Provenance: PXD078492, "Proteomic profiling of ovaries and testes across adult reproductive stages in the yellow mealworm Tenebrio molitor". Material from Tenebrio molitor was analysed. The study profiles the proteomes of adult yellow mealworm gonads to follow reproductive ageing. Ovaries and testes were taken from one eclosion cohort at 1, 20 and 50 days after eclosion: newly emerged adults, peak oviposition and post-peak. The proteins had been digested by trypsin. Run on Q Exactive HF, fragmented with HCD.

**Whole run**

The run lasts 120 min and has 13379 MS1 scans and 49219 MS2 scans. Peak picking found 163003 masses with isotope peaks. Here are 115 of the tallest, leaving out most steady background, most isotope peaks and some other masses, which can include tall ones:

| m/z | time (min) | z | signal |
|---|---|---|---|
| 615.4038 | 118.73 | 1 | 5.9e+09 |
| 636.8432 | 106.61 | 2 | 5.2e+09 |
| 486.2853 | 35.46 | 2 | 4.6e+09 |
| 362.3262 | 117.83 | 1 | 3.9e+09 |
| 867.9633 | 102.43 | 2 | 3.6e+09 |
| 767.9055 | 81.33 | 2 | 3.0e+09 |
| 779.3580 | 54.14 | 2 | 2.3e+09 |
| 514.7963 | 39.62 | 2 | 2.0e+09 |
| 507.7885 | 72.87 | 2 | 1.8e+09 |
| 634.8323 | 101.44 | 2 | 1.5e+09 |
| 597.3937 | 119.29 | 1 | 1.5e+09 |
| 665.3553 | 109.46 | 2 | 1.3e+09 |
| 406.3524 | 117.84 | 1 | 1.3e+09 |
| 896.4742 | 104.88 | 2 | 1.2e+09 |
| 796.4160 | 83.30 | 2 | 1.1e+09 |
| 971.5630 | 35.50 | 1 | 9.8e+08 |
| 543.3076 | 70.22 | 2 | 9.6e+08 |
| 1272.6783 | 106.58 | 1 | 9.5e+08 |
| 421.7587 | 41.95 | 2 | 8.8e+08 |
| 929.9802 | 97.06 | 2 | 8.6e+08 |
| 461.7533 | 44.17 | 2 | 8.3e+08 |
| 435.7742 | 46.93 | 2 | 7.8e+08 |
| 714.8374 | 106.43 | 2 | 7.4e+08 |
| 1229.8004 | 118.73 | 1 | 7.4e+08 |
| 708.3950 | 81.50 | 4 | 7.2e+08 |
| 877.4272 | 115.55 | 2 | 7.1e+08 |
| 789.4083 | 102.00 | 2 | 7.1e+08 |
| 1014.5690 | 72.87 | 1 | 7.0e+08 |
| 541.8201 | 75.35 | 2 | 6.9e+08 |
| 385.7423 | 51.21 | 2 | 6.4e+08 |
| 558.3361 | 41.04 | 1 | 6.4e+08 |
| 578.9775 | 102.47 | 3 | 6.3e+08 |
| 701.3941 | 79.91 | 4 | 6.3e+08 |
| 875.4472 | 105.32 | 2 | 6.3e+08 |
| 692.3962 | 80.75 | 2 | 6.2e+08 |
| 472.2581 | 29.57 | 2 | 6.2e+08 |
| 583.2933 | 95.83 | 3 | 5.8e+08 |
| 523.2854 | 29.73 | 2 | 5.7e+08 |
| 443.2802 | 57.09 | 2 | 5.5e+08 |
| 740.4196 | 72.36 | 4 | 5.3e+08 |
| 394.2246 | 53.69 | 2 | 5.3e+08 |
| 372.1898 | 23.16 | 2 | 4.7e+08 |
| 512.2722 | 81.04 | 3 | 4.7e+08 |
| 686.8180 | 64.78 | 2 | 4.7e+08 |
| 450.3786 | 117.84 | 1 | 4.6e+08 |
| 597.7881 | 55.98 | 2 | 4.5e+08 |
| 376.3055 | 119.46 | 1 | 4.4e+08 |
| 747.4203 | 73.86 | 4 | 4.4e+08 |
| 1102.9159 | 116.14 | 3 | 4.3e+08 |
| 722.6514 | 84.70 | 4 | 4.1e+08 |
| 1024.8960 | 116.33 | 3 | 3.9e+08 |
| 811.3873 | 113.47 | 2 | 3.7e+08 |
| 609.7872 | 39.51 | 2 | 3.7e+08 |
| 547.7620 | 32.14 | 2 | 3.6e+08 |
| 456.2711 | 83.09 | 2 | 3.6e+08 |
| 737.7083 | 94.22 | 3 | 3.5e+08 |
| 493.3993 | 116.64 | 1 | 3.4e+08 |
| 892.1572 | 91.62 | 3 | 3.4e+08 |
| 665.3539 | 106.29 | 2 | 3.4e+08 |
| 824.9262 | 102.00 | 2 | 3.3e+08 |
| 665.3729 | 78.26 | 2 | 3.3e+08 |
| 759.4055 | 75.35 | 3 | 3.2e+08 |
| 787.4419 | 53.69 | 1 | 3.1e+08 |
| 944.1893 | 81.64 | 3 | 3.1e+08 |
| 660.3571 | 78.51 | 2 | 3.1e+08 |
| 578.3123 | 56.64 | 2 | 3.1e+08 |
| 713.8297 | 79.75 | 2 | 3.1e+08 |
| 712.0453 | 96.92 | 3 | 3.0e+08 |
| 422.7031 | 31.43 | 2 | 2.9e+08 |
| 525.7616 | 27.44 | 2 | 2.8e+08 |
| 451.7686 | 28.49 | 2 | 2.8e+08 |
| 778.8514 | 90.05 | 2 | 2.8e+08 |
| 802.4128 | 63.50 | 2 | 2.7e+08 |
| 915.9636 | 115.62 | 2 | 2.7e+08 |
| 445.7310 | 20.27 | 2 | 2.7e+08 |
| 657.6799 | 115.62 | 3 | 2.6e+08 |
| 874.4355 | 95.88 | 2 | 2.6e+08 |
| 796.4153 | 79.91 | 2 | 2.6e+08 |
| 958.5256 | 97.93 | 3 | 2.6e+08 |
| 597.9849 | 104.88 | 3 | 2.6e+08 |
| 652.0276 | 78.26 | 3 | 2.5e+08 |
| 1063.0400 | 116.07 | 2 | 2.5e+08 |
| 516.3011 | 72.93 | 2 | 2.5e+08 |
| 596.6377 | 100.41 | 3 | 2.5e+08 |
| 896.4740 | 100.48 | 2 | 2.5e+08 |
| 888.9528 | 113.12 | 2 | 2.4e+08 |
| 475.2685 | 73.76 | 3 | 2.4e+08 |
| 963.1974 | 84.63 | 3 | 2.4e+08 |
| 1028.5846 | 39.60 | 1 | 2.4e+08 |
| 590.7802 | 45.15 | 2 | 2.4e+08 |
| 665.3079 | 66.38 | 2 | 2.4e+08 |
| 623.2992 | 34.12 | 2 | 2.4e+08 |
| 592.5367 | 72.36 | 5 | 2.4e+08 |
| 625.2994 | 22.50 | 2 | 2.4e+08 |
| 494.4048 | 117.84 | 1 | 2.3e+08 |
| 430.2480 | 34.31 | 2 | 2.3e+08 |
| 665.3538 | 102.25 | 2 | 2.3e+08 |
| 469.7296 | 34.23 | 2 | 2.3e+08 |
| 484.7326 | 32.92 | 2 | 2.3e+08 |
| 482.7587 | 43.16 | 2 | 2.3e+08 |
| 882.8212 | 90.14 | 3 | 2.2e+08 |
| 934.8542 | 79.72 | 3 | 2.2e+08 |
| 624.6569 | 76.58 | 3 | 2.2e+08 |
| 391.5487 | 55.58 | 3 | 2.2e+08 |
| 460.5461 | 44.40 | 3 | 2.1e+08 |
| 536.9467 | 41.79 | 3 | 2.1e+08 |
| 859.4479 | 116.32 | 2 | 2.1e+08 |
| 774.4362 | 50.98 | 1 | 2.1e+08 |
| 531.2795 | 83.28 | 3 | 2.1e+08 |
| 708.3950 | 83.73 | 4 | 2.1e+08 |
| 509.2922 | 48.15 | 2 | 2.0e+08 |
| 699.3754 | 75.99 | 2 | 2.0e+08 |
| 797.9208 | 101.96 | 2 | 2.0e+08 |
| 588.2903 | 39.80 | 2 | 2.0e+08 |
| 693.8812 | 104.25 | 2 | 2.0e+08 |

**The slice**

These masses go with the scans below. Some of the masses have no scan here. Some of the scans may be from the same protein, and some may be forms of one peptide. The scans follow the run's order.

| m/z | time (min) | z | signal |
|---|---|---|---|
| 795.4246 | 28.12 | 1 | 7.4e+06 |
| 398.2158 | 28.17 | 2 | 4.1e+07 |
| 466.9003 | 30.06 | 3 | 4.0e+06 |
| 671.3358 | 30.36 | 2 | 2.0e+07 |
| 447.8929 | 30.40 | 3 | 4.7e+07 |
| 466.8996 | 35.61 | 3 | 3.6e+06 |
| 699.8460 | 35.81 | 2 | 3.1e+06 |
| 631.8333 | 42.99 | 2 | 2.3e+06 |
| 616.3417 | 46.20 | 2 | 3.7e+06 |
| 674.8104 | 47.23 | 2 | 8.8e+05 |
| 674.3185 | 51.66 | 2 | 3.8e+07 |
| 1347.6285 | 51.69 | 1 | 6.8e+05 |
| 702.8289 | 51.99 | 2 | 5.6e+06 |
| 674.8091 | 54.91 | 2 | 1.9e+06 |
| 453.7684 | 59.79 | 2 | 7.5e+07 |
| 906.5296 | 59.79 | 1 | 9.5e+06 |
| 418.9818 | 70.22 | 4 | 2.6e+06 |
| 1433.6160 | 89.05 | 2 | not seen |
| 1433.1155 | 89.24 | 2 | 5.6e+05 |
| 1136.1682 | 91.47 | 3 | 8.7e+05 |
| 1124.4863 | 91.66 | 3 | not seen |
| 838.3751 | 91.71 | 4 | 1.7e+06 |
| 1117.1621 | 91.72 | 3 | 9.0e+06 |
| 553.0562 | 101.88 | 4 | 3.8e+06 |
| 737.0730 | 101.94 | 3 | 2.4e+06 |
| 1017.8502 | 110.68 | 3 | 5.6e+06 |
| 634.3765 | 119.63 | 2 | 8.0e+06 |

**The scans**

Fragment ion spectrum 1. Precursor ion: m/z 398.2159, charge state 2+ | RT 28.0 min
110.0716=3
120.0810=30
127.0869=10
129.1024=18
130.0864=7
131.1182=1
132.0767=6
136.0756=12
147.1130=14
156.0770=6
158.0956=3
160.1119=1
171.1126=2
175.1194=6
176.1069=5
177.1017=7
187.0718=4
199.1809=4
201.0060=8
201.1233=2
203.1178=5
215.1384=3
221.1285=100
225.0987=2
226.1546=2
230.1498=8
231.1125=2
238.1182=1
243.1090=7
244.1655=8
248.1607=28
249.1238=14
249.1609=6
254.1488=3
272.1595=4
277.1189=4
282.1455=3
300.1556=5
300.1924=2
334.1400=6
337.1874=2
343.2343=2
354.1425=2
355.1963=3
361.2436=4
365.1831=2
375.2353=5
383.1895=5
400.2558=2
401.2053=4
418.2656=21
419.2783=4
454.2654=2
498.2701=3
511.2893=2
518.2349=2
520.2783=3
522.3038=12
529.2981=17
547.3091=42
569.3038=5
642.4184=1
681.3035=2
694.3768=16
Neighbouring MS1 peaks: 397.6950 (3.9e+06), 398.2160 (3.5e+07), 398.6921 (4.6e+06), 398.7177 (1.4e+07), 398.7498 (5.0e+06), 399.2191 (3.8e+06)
Matches:
  TFEGLTK, near certain, 99%
Peaks accounted for:
- y1, 147.1130
- y2, 248.1607
- y3, 361.2436
- y4, 418.2656
- y5, 547.3091
- y6, 694.3768
- b2, 249.1238
- y1-18, 129.1024
- y1-17, 130.0864
- y2-18, 230.1498
- y3-18, 343.2343
- y4-18, 400.2558
- y4-17^2+, 201.1233
- y5-18, 529.2981
- b2-18, 231.1125
- a2, 221.1285
- internal-GL, 171.1126
- internal-EG, 187.0718
- internal-LT, 215.1384
- internal-GLT-18, 254.1488
- internal-GLT, 272.1595
- internal-FE, 277.1189
- internal-EGL-18, 282.1455
- internal-EGL, 300.1556
- internal-FEG, 334.1400
- internal-EGLT, 401.2053
- imm. F, 120.0810

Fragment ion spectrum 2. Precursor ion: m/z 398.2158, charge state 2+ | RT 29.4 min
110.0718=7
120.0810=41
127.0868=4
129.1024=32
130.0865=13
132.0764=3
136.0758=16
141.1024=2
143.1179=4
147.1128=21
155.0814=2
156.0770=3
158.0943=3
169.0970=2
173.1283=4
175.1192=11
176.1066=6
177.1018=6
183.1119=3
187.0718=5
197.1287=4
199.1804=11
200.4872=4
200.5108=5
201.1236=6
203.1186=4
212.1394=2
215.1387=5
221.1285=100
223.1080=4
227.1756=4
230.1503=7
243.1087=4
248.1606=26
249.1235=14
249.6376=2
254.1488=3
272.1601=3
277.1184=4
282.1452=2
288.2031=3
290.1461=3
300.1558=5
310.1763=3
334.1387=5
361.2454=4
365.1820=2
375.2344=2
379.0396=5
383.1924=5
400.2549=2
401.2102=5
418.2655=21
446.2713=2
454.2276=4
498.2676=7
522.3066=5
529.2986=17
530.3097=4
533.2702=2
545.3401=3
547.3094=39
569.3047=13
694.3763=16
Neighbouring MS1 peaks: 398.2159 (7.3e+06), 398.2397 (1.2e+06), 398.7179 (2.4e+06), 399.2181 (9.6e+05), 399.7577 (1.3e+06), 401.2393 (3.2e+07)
The same precursor as scan 1. Shared peaks include scan 1's b2, y1, y2, y3, y4, y5 and y6.
Matches:
  TFEGLTK, near certain, 99%
Peaks accounted for:
- y1, 147.1128
- y2, 248.1606
- y3, 361.2454
- y4, 418.2655
- y5, 547.3094
- y6, 694.3763
- b2, 249.1235
- y1-18, 129.1024
- y1-17, 130.0865
- y2-18, 230.1503
- y4-18, 400.2549
- y4-17^2+, 201.1236
- y5-18, 529.2986
- a2, 221.1285
- internal-EG, 187.0718
- internal-LT-18, 197.1287
- internal-LT, 215.1387
- internal-GLT-18, 254.1488
- internal-GLT, 272.1601
- internal-FE, 277.1184
- internal-EGL-18, 282.1452
- internal-EGL, 300.1558
- internal-FEG, 334.1387
- imm. F, 120.0810

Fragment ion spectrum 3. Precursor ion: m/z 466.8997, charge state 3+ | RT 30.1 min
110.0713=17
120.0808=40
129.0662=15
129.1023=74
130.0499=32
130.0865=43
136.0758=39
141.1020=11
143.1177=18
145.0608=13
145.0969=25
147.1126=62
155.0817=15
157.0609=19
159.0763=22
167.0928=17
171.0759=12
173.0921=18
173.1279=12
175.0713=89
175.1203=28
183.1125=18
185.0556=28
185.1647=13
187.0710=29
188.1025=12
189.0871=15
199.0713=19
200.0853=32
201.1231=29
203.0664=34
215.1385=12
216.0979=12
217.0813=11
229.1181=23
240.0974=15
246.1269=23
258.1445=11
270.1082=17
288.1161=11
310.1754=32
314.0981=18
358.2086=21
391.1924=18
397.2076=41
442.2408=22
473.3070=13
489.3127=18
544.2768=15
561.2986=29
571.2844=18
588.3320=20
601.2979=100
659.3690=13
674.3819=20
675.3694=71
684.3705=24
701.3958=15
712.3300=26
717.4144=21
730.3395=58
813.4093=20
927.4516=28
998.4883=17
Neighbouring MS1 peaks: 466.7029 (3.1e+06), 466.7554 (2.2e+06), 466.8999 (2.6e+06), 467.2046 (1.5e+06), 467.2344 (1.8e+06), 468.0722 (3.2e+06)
Matches:
  IDATANELEH(cam)TK, likely, 70%
Peaks accounted for:
- y1, 147.1126
- y3, 442.2408
- y4, 571.2844
- y5, 684.3705
- y6, 813.4093
- y7, 927.4516
- y8, 998.4883
- b2, 229.1181
- y1-18, 129.1023
- y1-17, 130.0865
- a2, 201.1231
- imm. H, 110.0713

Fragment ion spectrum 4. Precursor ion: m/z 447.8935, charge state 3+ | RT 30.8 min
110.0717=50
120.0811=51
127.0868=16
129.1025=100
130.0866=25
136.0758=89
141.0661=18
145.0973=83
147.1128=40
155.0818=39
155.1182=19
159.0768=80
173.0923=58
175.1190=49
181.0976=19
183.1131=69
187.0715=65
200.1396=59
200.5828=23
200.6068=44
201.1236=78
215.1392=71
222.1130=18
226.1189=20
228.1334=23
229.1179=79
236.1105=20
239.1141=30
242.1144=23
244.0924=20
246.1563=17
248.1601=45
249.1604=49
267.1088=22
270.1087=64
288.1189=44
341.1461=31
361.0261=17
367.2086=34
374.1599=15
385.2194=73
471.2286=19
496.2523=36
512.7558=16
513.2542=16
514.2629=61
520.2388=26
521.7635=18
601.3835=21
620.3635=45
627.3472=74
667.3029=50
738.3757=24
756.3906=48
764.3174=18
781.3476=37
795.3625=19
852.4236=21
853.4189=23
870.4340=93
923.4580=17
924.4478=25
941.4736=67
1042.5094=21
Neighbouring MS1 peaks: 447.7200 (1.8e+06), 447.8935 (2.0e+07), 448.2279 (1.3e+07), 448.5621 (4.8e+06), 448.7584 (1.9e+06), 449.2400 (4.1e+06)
Matches:
  IDATANELEHTK, near certain, 99%
Peaks accounted for:
- y1, 147.1128
- y2, 248.1601
- y3, 385.2194
- y4, 514.2629
- y5, 627.3472
- y6, 756.3906
- y7, 870.4340
- y8, 941.4736
- y9, 1042.5094
- y9^2+, 521.7635
- b2, 229.1179
- y1-18, 129.1025
- y1-17, 130.0866
- y3-18, 367.2086
- y4-18, 496.2523
- y6-18, 738.3757
- y7-18, 852.4236
- y8-18, 923.4580
- y8-17, 924.4478
- y9-18^2+, 512.7558
- y9-17^2+, 513.2542
- a2, 201.1236
- internal-DAT-18, 270.1087
- internal-DAT, 288.1189
- imm. H, 110.0717

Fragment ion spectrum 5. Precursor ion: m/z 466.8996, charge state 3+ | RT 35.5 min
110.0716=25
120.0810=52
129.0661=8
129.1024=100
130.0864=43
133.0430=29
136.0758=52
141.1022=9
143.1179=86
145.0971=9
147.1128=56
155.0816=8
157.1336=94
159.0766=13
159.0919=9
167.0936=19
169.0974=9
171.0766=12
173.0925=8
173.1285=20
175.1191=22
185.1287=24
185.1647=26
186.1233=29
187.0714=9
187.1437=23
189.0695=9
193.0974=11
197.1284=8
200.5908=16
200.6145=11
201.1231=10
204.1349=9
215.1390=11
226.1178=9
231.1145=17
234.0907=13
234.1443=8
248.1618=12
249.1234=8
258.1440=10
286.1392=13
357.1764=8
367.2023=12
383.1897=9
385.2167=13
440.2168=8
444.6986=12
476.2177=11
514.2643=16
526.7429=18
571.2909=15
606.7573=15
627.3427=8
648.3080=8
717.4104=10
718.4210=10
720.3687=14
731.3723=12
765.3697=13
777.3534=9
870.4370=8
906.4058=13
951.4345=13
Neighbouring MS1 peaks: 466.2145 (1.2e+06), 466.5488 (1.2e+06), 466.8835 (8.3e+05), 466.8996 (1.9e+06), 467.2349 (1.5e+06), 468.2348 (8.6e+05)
Compared with scan 4, the neutral mass is about 57.02 Da heavier. Shared peaks include scan 4's y1, y2, y3, y4, y5 and y7. Shifted by that mass: scan 4's b2 to 286.1392.
Matches:
  (cam)-IDATANELEHTK, likely, 65%
  ID(cam)ATANELEHTK, long shot, 5%
Peaks accounted for (best match):
- y1, 147.1128
- y2, 248.1618
- y3, 385.2167
- y4, 514.2643
- y5, 627.3427
- y7, 870.4370
- b2, 286.1392
- b3, 357.1764
- y1-18, 129.1024
- y1-17, 130.0864
- y3-18, 367.2023
- y4-17^2+, 249.1234
- b4-18, 440.2168
- a1, 143.1179
- a2, 258.1440
- imm. H, 110.0716

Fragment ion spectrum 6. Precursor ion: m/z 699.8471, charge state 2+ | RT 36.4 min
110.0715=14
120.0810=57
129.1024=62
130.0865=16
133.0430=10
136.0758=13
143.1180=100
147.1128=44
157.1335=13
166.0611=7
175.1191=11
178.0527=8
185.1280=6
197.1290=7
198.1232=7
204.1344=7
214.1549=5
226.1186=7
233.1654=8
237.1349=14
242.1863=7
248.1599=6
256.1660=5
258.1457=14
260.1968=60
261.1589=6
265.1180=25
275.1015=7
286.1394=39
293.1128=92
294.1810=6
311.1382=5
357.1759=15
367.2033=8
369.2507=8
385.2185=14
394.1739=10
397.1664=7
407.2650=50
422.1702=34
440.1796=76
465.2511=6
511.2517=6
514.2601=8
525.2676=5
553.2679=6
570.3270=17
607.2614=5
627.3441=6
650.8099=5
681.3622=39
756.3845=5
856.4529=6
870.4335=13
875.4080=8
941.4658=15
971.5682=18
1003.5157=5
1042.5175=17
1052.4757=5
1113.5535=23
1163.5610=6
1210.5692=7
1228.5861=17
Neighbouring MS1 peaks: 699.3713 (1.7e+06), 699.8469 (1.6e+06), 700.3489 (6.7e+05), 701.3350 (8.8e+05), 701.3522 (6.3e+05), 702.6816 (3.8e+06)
Compared with scan 4, this peptide measures about 57.02 Da heavier. Recurring here: scan 4's y2, y3, y4, y5, y6, y7, y8 and y9. Moved by the same mass: that scan's b2 to 286.1394.
Matches:
  (cam)-IDATANELEHTK, very likely, 85%
Peaks accounted for:
- y1, 147.1128
- y2, 248.1599
- y3, 385.2185
- y4, 514.2601
- y5, 627.3441
- y6, 756.3845
- y7, 870.4335
- y8, 941.4658
- y9, 1042.5175
- y10, 1113.5535
- y11, 1228.5861
- b2, 286.1394
- b3, 357.1759
- y1-18, 129.1024
- y1-17, 130.0865
- y3-18, 367.2033
- y11-18, 1210.5692
- b5-18, 511.2517
- a1, 143.1180
- a2, 258.1457
- imm. H, 110.0715

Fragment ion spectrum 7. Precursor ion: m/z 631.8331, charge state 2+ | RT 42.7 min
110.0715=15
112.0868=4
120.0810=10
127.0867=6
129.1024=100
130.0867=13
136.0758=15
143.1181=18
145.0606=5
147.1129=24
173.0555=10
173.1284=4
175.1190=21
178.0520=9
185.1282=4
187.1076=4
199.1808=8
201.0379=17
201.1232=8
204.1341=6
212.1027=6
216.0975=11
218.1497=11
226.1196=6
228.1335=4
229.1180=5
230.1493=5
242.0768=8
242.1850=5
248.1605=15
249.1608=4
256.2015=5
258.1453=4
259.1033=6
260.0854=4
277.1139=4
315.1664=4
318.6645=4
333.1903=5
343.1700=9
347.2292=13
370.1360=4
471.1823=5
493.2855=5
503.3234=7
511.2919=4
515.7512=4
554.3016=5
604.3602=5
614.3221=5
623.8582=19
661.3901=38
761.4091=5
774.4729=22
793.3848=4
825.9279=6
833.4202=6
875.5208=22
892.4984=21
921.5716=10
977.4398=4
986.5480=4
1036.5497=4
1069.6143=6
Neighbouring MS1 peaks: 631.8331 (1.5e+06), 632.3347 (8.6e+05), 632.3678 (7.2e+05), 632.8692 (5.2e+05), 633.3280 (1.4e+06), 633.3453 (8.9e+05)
Matches:
  DGSQTLGTGVVTK, near certain, 99%
Peaks accounted for:
- y1, 147.1129
- y2, 248.1605
- y3, 347.2292
- y5, 503.3234
- y7, 661.3901
- y8, 774.4729
- y9, 875.5208
- b2, 173.0555
- b3, 260.0854
- y1-18, 129.1024
- y1-17, 130.0867
- y2-18, 230.1493
- y10-17, 986.5480
- y10-18^2+, 493.2855
- b3-18, 242.0768
- b4-18, 370.1360
- b5-18, 471.1823
- a2, 145.0606
- internal-GTG, 216.0975
- internal-TGV, 258.1453
- internal-GTGV, 315.1664

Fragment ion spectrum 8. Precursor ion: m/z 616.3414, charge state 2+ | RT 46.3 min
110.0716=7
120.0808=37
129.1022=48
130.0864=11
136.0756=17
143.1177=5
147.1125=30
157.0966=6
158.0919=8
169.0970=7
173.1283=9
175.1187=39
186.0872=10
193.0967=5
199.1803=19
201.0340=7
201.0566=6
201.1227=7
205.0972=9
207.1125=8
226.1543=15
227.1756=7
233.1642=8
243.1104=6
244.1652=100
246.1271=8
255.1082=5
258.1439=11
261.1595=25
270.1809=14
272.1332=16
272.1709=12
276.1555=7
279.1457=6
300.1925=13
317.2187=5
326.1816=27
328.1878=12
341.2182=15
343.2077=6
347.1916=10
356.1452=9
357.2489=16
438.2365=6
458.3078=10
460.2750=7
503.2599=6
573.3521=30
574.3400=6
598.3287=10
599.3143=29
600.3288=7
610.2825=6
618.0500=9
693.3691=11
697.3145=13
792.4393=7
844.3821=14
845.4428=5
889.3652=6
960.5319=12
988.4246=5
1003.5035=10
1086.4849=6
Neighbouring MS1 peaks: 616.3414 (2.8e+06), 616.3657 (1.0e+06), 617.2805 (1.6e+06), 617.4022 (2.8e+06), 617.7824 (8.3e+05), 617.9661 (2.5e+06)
Matches: no peptide assigned

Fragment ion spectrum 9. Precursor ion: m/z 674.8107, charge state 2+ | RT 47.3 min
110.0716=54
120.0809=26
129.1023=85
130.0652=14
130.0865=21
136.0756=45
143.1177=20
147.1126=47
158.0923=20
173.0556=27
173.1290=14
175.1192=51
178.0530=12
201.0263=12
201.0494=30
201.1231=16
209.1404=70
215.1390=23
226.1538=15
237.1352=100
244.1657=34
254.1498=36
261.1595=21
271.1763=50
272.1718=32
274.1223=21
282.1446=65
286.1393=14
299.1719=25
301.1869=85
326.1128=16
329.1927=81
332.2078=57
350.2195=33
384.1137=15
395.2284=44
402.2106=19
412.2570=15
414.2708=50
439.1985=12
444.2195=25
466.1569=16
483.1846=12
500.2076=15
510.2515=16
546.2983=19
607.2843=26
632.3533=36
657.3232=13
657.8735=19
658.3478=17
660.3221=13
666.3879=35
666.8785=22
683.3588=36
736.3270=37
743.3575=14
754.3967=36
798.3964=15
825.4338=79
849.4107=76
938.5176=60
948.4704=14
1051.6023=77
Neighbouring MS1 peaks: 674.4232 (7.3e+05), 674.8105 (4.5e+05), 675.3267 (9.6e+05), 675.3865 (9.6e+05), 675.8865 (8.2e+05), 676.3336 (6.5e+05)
Matches:
  GDNNVIEYN(deam)GPR, near certain, 99%
Peaks accounted for:
- y1, 175.1192
- y2, 272.1718
- y3, 329.1927
- y4, 444.2195
- y5, 607.2843
- y6, 736.3270
- y7, 849.4107
- y8, 948.4704
- b2, 173.0556
- b5, 500.2076
- y1-17, 158.0923
- b4-17, 384.1137
- b5-17, 483.1846
- imm. Y, 136.0756

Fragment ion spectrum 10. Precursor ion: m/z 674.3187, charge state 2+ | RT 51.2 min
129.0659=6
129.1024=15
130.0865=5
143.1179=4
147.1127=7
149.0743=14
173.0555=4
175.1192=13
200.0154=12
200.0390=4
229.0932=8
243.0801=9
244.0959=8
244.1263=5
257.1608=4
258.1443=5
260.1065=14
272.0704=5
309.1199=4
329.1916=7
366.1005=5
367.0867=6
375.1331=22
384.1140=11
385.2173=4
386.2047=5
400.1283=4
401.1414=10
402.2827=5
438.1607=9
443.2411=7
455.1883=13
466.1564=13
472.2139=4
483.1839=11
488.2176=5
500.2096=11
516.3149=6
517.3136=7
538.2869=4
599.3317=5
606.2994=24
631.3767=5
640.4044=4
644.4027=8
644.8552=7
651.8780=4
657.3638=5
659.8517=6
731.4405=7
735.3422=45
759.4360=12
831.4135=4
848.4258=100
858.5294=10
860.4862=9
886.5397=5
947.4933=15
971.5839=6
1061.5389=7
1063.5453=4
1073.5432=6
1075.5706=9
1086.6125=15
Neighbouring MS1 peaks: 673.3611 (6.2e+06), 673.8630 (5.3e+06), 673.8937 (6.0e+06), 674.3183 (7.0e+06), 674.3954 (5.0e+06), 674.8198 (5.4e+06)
Compared with scan 9, this peptide measures about 0.98 Da lighter. Shared peaks include scan 9's b2, b5, y1 and y3. Moved by the same mass: scan 9's y5 to 606.2994, y6 to 735.3422, y7 to 848.4258, y8 to 947.4933.
Matches:
  GDNNVIEYNGPR, near certain, 99%
Peaks accounted for:
- y1, 175.1192
- y3, 329.1916
- y5, 606.2994
- y6, 735.3422
- y7, 848.4258
- y8, 947.4933
- y9, 1061.5389
- b2, 173.0555
- b4, 401.1414
- b5, 500.2096
- b4-17, 384.1140
- b5-17, 483.1839
- a5, 472.2139
- internal-NN, 229.0932
Looks chimeric with: MQDLVDKLQQK/2 at m/z 673.36, with y1 147.1127, b2 260.1065, b3 375.1331, b4 488.2176, y4 516.3149, y6 759.4360, y8 971.5839, y9 1086.6125

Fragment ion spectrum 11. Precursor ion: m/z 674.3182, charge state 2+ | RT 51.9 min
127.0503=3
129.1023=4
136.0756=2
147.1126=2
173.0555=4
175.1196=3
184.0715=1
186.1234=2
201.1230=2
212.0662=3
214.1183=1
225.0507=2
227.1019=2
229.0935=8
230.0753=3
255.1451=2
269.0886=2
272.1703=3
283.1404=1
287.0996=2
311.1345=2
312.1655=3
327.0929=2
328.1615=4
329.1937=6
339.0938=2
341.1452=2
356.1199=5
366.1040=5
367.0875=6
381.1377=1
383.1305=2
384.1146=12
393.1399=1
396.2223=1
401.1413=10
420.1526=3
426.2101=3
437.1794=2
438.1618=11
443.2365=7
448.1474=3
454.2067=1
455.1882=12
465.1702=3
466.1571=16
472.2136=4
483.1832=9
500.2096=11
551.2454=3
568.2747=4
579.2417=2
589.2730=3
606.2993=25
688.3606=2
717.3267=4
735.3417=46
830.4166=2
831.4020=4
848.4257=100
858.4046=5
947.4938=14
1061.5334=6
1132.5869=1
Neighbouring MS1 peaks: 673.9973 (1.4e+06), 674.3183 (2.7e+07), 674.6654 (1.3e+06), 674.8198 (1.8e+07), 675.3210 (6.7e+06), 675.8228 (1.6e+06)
Same precursor as scan 10. Recurring here: scan 10's b5, y1, y3, y5, y6, y7, y8 and y9.
Matches:
  GDNNVIEYNGPR, near certain, 99%
Peaks accounted for:
- y1, 175.1196
- y2, 272.1703
- y3, 329.1937
- y4, 443.2365
- y5, 606.2993
- y6, 735.3417
- y7, 848.4257
- y8, 947.4938
- y9, 1061.5334
- b2, 173.0555
- b3, 287.0996
- b4, 401.1413
- b5, 500.2096
- y2-17, 255.1451
- y3-17, 312.1655
- y4-17, 426.2101
- y5-17, 589.2730
- y6-18, 717.3267
- y7-18, 830.4166
- y7-17, 831.4020
- b3-18, 269.0886
- b4-18, 383.1305
- b4-17, 384.1146
- b5-17, 483.1832
- a5, 472.2136
- internal-NV-28, 186.1234
- internal-NV, 214.1183
- internal-NN, 229.0935
- internal-DN, 230.0753
- internal-NNV, 328.1615
- imm. Y, 136.0756

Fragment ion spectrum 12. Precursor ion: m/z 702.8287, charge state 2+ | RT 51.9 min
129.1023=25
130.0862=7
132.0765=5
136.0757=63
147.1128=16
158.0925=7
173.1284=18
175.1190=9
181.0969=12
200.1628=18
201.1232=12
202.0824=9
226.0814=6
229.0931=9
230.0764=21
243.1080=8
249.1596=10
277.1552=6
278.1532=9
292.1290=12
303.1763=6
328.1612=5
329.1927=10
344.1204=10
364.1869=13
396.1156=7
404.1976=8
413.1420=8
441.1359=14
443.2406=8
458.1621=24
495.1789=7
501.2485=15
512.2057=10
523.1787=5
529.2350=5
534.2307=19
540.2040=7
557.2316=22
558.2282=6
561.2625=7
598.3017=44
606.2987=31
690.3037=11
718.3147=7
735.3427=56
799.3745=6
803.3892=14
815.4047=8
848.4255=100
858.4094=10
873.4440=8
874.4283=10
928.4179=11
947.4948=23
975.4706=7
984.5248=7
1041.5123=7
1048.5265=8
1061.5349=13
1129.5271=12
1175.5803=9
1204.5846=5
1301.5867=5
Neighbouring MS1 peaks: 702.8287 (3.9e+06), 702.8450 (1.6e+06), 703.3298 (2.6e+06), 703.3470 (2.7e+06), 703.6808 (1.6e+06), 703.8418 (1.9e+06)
Matches:
  (cam)-GDNNVIEYNGPR, toss-up, 45%
  GD(cam)NNVIEYNGPR, long shot, 25%
Peaks accounted for (best match):
- y1, 175.1190
- y3, 329.1927
- y4, 443.2406
- y5, 606.2987
- y6, 735.3427
- y7, 848.4255
- y8, 947.4948
- y9, 1061.5349
- y10, 1175.5803
- b2, 230.0764
- b3, 344.1204
- b4, 458.1621
- b5, 557.2316
- y1-17, 158.0925
- y6-17, 718.3147
- b4-17, 441.1359
- b5-17, 540.2040
- a2, 202.0824
- a5, 529.2350
- internal-NN, 229.0931
- internal-NNV, 328.1612
- imm. Y, 136.0757

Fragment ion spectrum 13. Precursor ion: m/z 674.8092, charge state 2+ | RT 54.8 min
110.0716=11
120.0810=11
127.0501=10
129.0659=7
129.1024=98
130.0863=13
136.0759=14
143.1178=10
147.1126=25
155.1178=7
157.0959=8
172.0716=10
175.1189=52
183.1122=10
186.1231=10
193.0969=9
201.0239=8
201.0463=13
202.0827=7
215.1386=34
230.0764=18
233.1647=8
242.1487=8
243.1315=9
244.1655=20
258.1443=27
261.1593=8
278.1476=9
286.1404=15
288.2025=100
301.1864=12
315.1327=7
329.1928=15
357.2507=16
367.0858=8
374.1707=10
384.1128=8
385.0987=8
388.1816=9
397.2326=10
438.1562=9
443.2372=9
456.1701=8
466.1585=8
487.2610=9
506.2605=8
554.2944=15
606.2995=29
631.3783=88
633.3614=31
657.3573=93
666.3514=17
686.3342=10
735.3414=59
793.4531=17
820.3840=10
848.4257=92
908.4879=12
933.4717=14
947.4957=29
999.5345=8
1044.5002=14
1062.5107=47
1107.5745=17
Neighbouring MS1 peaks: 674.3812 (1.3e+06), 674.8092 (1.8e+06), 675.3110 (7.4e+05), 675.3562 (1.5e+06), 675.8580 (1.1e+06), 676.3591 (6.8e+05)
Relative to scan 10, this peptide measures about 0.98 Da heavier. Shared peaks include that scan's y1, y3, y5, y6, y7 and y8.
Matches:
  GDNN(deam)VIEYNGPR, likely, 75%
  GDN(deam)NVIEYNGPR, long shot, 20%
Peaks accounted for (best match):
- y1, 175.1189
- y3, 329.1928
- y4, 443.2372
- y5, 606.2995
- y6, 735.3414
- y7, 848.4257
- y8, 947.4957
- b4-18, 384.1128
- b4-17, 385.0987
- imm. Y, 136.0759

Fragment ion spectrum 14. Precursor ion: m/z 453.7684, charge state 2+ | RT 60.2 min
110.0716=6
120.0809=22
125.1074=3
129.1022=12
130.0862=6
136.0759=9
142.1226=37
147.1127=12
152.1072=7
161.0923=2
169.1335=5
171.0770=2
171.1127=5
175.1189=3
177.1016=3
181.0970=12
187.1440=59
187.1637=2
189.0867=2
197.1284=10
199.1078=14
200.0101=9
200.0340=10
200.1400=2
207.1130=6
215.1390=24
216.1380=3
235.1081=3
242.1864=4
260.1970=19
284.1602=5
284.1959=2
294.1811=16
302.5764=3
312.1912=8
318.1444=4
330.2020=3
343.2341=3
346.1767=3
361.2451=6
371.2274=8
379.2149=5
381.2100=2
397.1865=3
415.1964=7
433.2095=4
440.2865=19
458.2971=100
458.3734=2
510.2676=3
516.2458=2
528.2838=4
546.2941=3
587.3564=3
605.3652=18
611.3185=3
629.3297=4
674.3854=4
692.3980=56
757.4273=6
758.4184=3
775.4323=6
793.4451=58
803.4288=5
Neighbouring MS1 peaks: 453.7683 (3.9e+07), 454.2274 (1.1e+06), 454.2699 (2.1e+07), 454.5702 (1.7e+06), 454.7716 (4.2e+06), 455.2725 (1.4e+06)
Matches:
  ITSFPTLK, near certain, 99%
Peaks accounted for:
- y1, 147.1127
- y2, 260.1970
- y3, 361.2451
- y4, 458.2971
- y5, 605.3652
- y6, 692.3980
- y7, 793.4451
- b2, 215.1390
- b5, 546.2941
- y1-18, 129.1022
- y1-17, 130.0862
- y2-18, 242.1864
- y3-18, 343.2341
- y4-18, 440.2865
- y5-18, 587.3564
- y5-18^2+, 294.1811
- y6-18, 674.3854
- y7-18, 775.4323
- b2-18, 197.1284
- b3-18, 284.1602
- b5-18, 528.2838
- b6-18, 629.3297
- a2, 187.1440
- internal-TS-28, 161.0923
- internal-TS-18, 171.0770
- internal-PT-28, 171.1127
- internal-PT-18, 181.0970
- internal-TS, 189.0867
- internal-PT, 199.1078
- internal-SF-28, 207.1130
- internal-SF, 235.1081
- internal-PTL, 312.1912
- internal-FPT, 346.1767
- internal-TSFP, 433.2095
- imm. F, 120.0809

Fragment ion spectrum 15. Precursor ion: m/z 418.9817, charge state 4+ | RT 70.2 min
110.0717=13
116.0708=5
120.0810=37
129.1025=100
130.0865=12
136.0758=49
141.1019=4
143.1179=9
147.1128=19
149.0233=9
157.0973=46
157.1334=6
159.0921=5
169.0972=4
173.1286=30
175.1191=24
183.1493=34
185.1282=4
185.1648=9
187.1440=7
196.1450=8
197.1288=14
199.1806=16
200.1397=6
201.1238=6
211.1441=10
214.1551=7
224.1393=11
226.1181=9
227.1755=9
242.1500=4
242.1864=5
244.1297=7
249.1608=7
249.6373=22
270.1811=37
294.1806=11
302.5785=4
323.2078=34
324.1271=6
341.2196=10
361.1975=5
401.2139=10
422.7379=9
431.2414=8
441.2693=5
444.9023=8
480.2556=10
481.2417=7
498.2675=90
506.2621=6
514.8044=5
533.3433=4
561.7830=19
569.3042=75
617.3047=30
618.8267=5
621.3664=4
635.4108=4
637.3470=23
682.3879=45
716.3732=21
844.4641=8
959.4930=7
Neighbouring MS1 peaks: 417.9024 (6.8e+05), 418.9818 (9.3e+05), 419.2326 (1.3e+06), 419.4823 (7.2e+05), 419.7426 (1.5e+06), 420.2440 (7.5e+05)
Matches:
  QLVPIYDKVGEHFK, near certain, 99%
Peaks accounted for:
- y1, 147.1128
- y2, 294.1806
- y3, 431.2414
- y5, 617.3047
- y6, 716.3732
- y7, 844.4641
- y7^2+, 422.7379
- y8, 959.4930
- y8^2+, 480.2556
- y9^2+, 561.7830
- y11^3+, 444.9023
- b2, 242.1500
- b3, 341.2196
- y1-18, 129.1025
- y1-17, 130.0865
- b2-18, 224.1393
- b3-18, 323.2078
- b5-18, 533.3433
- a2, 214.1551
- internal-YDKV, 506.2621
- imm. H, 110.0717
- imm. F, 120.0810
- imm. Y, 136.0758

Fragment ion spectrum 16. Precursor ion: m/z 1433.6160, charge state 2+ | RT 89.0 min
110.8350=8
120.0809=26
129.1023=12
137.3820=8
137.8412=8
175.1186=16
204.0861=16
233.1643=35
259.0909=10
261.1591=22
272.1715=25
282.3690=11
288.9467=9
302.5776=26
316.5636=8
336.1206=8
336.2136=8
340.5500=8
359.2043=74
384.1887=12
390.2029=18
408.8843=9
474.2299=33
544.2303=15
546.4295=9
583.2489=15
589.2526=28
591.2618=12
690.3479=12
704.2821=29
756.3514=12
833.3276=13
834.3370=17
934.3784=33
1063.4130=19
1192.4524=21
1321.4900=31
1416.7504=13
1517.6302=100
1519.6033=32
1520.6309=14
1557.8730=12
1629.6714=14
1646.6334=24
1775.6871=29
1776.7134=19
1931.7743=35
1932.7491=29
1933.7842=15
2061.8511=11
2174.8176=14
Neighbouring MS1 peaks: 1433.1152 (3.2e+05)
Matches:
  FIESGGVDGAGVEEPVEEETEDDDSPR isolated at M+2, near certain, 99%
Peaks accounted for:
- y1, 175.1186
- y2, 272.1715
- y3, 359.2043
- y4, 474.2299
- y5, 589.2526
- y6, 704.2821
- y7, 833.3276
- y8, 934.3784
- y9, 1063.4130
- y10, 1192.4524
- y11, 1321.4900
- y13, 1517.6302
- y15, 1775.6871
- y17, 1931.7743
- b2, 261.1591
- b3, 390.2029
- b7, 690.3479
- y14-17, 1629.6714
- a2, 233.1643
- internal-EE, 259.0909
- imm. F, 120.0809
- y7 isotope, 834.3370

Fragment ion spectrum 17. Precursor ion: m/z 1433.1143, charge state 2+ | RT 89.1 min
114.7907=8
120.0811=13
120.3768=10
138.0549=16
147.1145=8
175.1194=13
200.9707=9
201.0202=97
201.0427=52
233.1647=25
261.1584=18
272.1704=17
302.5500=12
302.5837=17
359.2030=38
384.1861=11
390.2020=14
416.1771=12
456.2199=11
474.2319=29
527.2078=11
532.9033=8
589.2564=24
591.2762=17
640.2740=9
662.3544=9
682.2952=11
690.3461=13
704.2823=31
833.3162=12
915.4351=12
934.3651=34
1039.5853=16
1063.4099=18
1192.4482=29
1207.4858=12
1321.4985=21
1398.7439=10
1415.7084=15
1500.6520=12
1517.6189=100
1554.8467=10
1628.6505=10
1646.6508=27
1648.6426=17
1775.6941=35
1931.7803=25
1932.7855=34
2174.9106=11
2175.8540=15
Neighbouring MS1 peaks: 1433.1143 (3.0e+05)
Matches:
  FIESGGVDGAGVEEPVEEETEDDDSPR isolated at M+1, near certain, 99%
Peaks accounted for:
- y1, 175.1194
- y2, 272.1704
- y3, 359.2030
- y4, 474.2319
- y5, 589.2564
- y6, 704.2823
- y7, 833.3162
- y8, 934.3651
- y9, 1063.4099
- y10, 1192.4482
- y11, 1321.4985
- y13, 1517.6189
- y14, 1646.6508
- y15, 1775.6941
- y17, 1931.7803
- y20, 2174.9106
- b2, 261.1584
- b3, 390.2020
- b6, 591.2762
- b7, 690.3461
- y4-18, 456.2199
- y14-18, 1628.6505
- b10-18, 915.4351
- a2, 233.1647
- imm. F, 120.0811
- y17 isotope, 1932.7855

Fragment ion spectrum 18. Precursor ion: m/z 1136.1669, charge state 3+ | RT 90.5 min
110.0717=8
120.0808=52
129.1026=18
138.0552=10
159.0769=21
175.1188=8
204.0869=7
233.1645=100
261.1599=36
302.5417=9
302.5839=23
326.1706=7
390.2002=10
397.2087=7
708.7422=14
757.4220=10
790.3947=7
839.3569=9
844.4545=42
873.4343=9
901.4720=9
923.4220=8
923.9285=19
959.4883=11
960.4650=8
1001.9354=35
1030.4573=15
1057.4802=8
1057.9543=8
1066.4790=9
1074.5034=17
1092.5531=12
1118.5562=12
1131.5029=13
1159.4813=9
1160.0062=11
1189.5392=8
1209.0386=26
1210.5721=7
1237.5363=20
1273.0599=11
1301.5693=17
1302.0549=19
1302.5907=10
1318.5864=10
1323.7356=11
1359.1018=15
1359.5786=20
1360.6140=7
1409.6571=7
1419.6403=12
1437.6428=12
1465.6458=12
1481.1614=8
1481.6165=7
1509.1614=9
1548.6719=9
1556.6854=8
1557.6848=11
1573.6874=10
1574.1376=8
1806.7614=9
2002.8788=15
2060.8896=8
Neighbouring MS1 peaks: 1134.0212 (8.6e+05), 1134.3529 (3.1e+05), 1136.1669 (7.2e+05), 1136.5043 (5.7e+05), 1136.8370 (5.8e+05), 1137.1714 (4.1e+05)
Matches:
  FIESGGVDGAGVE(cam)EPVEEETEDDDSPRKDEL, likely, 65%
  FIESGGVDGAGVEE(cam)PVEEETEDDDSPRKDEL, long shot, 25%
Peaks accounted for (best match):
- y6, 757.4220
- y7, 844.4545
- y8, 959.4883
- y9, 1074.5034
- y10, 1189.5392
- y11, 1318.5864
- y12, 1419.6403
- y13, 1548.6719
- y14^2+, 839.3569
- y15, 1806.7614
- y17, 2002.8788
- y17^2+, 1001.9354
- y18^2+, 1066.4790
- y19^2+, 1159.4813
- y20^2+, 1209.0386
- y21^2+, 1237.5363
- y22^2+, 1273.0599
- y23^2+, 1301.5693
- y24^2+, 1359.1018
- y27^2+, 1465.6458
- y28^2+, 1509.1614
- b2, 261.1599
- b3, 390.2002
- b29^2+, 1573.6874
- y9-17, 1057.4802
- y18-17^2+, 1057.9543
- a2, 233.1645
- internal-EPV, 326.1706
- imm. F, 120.0808

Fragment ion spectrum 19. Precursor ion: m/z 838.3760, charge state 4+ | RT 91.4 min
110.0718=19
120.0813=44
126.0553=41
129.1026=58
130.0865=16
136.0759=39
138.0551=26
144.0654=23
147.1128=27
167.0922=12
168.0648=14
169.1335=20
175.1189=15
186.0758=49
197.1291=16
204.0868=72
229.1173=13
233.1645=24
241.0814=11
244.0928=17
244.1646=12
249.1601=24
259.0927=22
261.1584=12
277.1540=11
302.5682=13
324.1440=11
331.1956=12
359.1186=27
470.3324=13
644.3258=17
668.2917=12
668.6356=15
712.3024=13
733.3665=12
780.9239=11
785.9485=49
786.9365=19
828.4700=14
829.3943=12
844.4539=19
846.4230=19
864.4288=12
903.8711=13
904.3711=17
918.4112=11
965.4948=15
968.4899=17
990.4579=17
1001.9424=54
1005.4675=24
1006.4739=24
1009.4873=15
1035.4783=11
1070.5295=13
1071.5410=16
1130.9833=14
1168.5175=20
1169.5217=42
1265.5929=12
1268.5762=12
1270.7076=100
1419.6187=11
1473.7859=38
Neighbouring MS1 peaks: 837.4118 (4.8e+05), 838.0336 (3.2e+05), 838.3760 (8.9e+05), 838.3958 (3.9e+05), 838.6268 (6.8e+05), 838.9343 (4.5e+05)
Matches:
  FIESGGVDGAGVEEPVEEETEDDDSPRKDEL isolated at M+1, toss-up, 60%
Peaks accounted for:
- y7, 844.4539
- y12, 1419.6187
- y15^2+, 903.8711
- y17^2+, 1001.9424
- y17^3+, 668.2917
- y19^2+, 1130.9833
- b2, 261.1584
- b11, 990.4579
- a2, 233.1645
- imm. F, 120.0813
- y15^2+ isotope, 904.3711

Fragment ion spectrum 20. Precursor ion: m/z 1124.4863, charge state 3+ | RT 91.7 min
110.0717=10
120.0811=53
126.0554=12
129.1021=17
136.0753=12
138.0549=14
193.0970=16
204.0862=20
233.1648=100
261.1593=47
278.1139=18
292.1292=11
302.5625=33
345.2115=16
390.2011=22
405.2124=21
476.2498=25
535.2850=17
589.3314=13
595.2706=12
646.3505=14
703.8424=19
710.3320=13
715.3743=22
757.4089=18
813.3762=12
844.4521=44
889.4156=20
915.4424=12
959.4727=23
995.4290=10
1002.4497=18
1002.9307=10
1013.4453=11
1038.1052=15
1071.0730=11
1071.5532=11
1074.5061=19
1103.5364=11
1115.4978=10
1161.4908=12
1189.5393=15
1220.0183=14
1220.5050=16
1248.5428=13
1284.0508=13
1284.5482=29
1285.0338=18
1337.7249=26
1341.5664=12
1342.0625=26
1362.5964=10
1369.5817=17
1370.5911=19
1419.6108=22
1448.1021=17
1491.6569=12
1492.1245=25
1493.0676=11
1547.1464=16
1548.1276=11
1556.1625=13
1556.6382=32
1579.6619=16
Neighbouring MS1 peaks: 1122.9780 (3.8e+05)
Matches:
  FIESGGVDGAGVEEPVEEETEDDDSPRKDEL with a sodium ion in place of a proton (+21.982 Da) (unlocalised), toss-up, 40%
Peaks accounted for:
- y6, 757.4089
- y7, 844.4521
- y8, 959.4727
- y9, 1074.5061
- y10, 1189.5393
- y10^2+, 595.2706
- y12, 1419.6108
- y21^2+, 1220.0183
- y23^2+, 1284.0508
- y24^2+, 1341.5664
- y27^2+, 1448.1021
- y28^2+, 1491.6569
- b2, 261.1593
- b3, 390.2011
- b14, 1369.5817
- b29^2+, 1556.1625
- b29-18^2+, 1547.1464
- a2, 233.1648
- imm. F, 120.0811
- y23^2+ isotope, 1284.5482
- y24^2+ isotope, 1342.0625
- b14 isotope, 1370.5911

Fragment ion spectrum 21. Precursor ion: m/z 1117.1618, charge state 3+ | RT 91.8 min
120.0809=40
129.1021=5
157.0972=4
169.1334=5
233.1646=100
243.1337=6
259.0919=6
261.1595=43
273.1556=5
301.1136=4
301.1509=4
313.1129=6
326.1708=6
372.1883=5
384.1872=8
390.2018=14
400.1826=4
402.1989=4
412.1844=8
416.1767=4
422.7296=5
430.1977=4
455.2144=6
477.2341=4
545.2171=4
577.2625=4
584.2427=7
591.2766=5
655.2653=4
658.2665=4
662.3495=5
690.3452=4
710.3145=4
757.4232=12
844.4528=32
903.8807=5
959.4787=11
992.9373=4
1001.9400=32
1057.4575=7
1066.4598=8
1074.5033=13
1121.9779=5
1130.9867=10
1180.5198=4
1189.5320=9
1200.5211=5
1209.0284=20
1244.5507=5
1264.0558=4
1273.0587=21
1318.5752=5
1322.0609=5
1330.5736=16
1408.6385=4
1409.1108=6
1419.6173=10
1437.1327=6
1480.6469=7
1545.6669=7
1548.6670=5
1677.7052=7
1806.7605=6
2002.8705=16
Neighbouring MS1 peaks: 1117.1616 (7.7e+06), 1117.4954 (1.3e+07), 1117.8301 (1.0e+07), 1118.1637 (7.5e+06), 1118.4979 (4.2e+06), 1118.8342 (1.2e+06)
Matches:
  FIESGGVDGAGVEEPVEEETEDDDSPRKDEL, near certain, 99%
Peaks accounted for:
- y6, 757.4232
- y7, 844.4528
- y7^2+, 422.7296
- y8, 959.4787
- y9, 1074.5033
- y10, 1189.5320
- y11, 1318.5752
- y12, 1419.6173
- y12^2+, 710.3145
- y13, 1548.6670
- y14, 1677.7052
- y15, 1806.7605
- y15^2+, 903.8807
- y17, 2002.8705
- y17^2+, 1001.9400
- y18^2+, 1066.4598
- y19^2+, 1130.9867
- y20^2+, 1180.5198
- y21^2+, 1209.0284
- y22^2+, 1244.5507
- y23^2+, 1273.0587
- y24^2+, 1330.5736
- y27^2+, 1437.1327
- y28^2+, 1480.6469
- b2, 261.1595
- b3, 390.2018
- b4, 477.2341
- b6, 591.2766
- b7, 690.3452
- y2-18, 243.1337
- y17-18^2+, 992.9373
- y18-18^2+, 1057.4575
- y19-18^2+, 1121.9779
- y21-17^2+, 1200.5211
- y23-18^2+, 1264.0558
- y24-17^2+, 1322.0609
- b3-18, 372.1883
- a2, 233.1646
- a7, 662.3495
- internal-GV-28, 129.1021
- internal-GV, 157.0972
- internal-EE, 259.0919
- internal-DGAG, 301.1136
- internal-SGGV, 301.1509
- internal-EPV, 326.1708
- internal-VEEP, 455.2144
- imm. F, 120.0809

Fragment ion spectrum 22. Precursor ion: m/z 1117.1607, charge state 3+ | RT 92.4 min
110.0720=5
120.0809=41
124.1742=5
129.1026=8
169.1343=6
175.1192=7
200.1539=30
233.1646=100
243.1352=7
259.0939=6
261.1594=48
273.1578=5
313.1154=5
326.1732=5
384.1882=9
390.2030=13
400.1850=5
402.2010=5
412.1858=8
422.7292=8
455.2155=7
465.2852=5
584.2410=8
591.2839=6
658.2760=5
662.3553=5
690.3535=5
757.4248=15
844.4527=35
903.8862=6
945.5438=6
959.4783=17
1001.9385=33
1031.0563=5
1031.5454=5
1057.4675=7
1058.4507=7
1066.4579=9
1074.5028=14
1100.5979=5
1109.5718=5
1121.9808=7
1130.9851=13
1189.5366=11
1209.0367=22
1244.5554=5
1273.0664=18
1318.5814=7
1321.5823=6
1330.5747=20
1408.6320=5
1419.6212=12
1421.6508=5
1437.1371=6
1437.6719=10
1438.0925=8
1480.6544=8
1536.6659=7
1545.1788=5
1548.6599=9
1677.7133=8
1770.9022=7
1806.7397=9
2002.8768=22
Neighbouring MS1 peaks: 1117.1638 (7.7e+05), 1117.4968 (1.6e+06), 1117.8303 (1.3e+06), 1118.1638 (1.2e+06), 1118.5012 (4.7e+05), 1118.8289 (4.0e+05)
The same precursor as scan 21. The peaks in common include that scan's y18^2+, y19^2+, y21^2+, y22^2+, y23^2+, y24^2+, y27^2+ and y28^2+.
Matches:
  FIESGGVDGAGVEEPVEEETEDDDSPRKDEL, near certain, 99%
Peaks accounted for:
- y6, 757.4248
- y7, 844.4527
- y7^2+, 422.7292
- y8, 959.4783
- y9, 1074.5028
- y10, 1189.5366
- y11, 1318.5814
- y12, 1419.6212
- y13, 1548.6599
- y14, 1677.7133
- y15, 1806.7397
- y15^2+, 903.8862
- y17, 2002.8768
- y17^2+, 1001.9385
- y18^2+, 1066.4579
- y19^2+, 1130.9851
- y21^2+, 1209.0367
- y22^2+, 1244.5554
- y23^2+, 1273.0664
- y24^2+, 1330.5747
- y26^2+, 1408.6320
- y27^2+, 1437.1371
- y28^2+, 1480.6544
- b2, 261.1594
- b3, 390.2030
- b6, 591.2839
- b7, 690.3535
- b29^2+, 1545.1788
- y2-18, 243.1352
- y9-17, 1057.4675
- y19-18^2+, 1121.9808
- y24-18^2+, 1321.5823
- b29-17^2+, 1536.6659
- a2, 233.1646
- a7, 662.3553
- internal-EE, 259.0939
- internal-EPV, 326.1732
- internal-VEEP, 455.2155
- imm. F, 120.0809

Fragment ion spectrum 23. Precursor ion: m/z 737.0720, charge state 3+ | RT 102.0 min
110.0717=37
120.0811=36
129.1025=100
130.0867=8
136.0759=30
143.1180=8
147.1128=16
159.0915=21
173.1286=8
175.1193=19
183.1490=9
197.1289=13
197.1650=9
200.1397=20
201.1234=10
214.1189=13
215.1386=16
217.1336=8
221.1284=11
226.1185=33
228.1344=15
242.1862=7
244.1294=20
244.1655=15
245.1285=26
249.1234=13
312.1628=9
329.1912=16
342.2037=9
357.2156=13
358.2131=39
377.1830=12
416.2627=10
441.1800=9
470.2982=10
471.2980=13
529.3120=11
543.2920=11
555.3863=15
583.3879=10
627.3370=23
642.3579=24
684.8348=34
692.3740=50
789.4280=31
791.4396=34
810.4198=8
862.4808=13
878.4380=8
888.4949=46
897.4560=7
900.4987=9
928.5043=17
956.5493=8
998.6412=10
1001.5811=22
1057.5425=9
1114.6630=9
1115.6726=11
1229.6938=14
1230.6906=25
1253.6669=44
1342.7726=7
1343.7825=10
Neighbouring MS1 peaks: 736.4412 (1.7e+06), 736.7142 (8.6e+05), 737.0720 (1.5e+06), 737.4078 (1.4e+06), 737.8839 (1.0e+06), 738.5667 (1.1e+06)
Matches:
  ELDKPFLLPVEHVYSIPGR, near certain, 99%
Peaks accounted for:
- y1, 175.1193
- y3, 329.1912
- y5, 529.3120
- y6, 692.3740
- y7, 791.4396
- y8, 928.5043
- y9, 1057.5425
- y11, 1253.6669
- y11^2+, 627.3370
- y15^2+, 862.4808
- b8, 956.5493
- y3-17, 312.1628
- a2, 215.1386
- internal-LDK, 357.2156
- internal-PFL, 358.2131
- internal-PFLL, 471.2980
- imm. H, 110.0717
- imm. F, 120.0811
- imm. Y, 136.0759

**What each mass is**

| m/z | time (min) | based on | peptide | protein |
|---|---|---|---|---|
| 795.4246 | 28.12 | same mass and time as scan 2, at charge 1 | TFEGLTK | Protein disulfide-isomerase (A0A8J6HC11) |
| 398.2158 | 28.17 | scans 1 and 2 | TFEGLTK | Protein disulfide-isomerase (A0A8J6HC11) |
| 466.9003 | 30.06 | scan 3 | IDATANELEH(cam)TK (uncertain) | Protein disulfide-isomerase (A0A8J6HC11), if the peptide is right |
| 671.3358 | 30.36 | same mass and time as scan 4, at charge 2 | IDATANELEHTK | Protein disulfide-isomerase (A0A8J6HC11) |
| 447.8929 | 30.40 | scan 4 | IDATANELEHTK | Protein disulfide-isomerase (A0A8J6HC11) |
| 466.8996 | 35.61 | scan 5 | (cam)-IDATANELEHTK (uncertain) | Protein disulfide-isomerase (A0A8J6HC11), if the peptide is right |
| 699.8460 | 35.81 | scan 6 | (cam)-IDATANELEHTK | Protein disulfide-isomerase (A0A8J6HC11) |
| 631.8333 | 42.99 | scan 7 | DGSQTLGTGVVTK | protein-synthesizing GTPase (A0A8J6HSJ4) |
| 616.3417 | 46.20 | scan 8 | not assigned | - |
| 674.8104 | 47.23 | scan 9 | GDNNVIEYN(deam)GPR | Protein disulfide-isomerase (A0A8J6HC11) |
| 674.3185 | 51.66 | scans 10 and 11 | GDNNVIEYNGPR | Protein disulfide-isomerase (A0A8J6HC11) |
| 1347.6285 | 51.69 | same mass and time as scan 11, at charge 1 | GDNNVIEYNGPR | Protein disulfide-isomerase (A0A8J6HC11) |
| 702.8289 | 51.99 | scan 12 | (cam)-GDNNVIEYNGPR (only a guess) | Protein disulfide-isomerase (A0A8J6HC11), if the peptide is right |
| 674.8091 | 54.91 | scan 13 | GDNN(deam)VIEYNGPR (site uncertain) | Protein disulfide-isomerase (A0A8J6HC11) |
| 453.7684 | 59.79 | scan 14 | ITSFPTLK | Protein disulfide-isomerase (A0A8J6HC11) |
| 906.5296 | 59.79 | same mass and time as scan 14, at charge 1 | ITSFPTLK | Protein disulfide-isomerase (A0A8J6HC11) |
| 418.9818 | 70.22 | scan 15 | QLVPIYDKVGEHFK | Protein disulfide-isomerase (A0A8J6HC11) |
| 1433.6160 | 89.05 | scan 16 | FIESGGVDGAGVEEPVEEETEDDDSPR isolated at M+2 | Protein disulfide-isomerase (A0A8J6HC11) |
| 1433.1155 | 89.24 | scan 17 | FIESGGVDGAGVEEPVEEETEDDDSPR isolated at M+1 | Protein disulfide-isomerase (A0A8J6HC11) |
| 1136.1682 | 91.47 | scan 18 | FIESGGVDGAGVE(cam)EPVEEETEDDDSPRKDEL (site uncertain) | Protein disulfide-isomerase (A0A8J6HC11) |
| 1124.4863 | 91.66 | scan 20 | FIESGGVDGAGVEEPVEEETEDDDSPRKDEL with a sodium ion in place of a proton (+21.982 Da) (unlocalised) (only a guess) | Protein disulfide-isomerase (A0A8J6HC11), if the peptide is right |
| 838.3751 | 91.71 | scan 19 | FIESGGVDGAGVEEPVEEETEDDDSPRKDEL isolated at M+1 (uncertain) | Protein disulfide-isomerase (A0A8J6HC11), if the peptide is right |
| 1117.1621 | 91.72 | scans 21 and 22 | FIESGGVDGAGVEEPVEEETEDDDSPRKDEL | Protein disulfide-isomerase (A0A8J6HC11) |
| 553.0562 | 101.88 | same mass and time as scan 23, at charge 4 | ELDKPFLLPVEHVYSIPGR | protein-synthesizing GTPase (A0A8J6HSJ4) |
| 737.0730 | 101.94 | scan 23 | ELDKPFLLPVEHVYSIPGR | protein-synthesizing GTPase (A0A8J6HSJ4) |
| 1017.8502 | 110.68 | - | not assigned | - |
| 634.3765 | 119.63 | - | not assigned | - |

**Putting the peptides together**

- Scans 1, 2, 4, 6, 9, 10, 11, 13, 14, 15, 16, 17, 18, 21 and 22: 7 peptides of Protein disulfide-isomerase (GEV33_011482, A0A8J6HC11). These scans cover residues 402-415, 425-444 and 449-498 of its 498 residues. Scans 3, 5, 12, 19 and 20 may belong here too.
- Scans 7 and 23: 2 peptides of protein-synthesizing GTPase (GEV33_002919, A0A8J6HSJ4). These scans cover residues 255-273 and 427-439 of its 466 residues.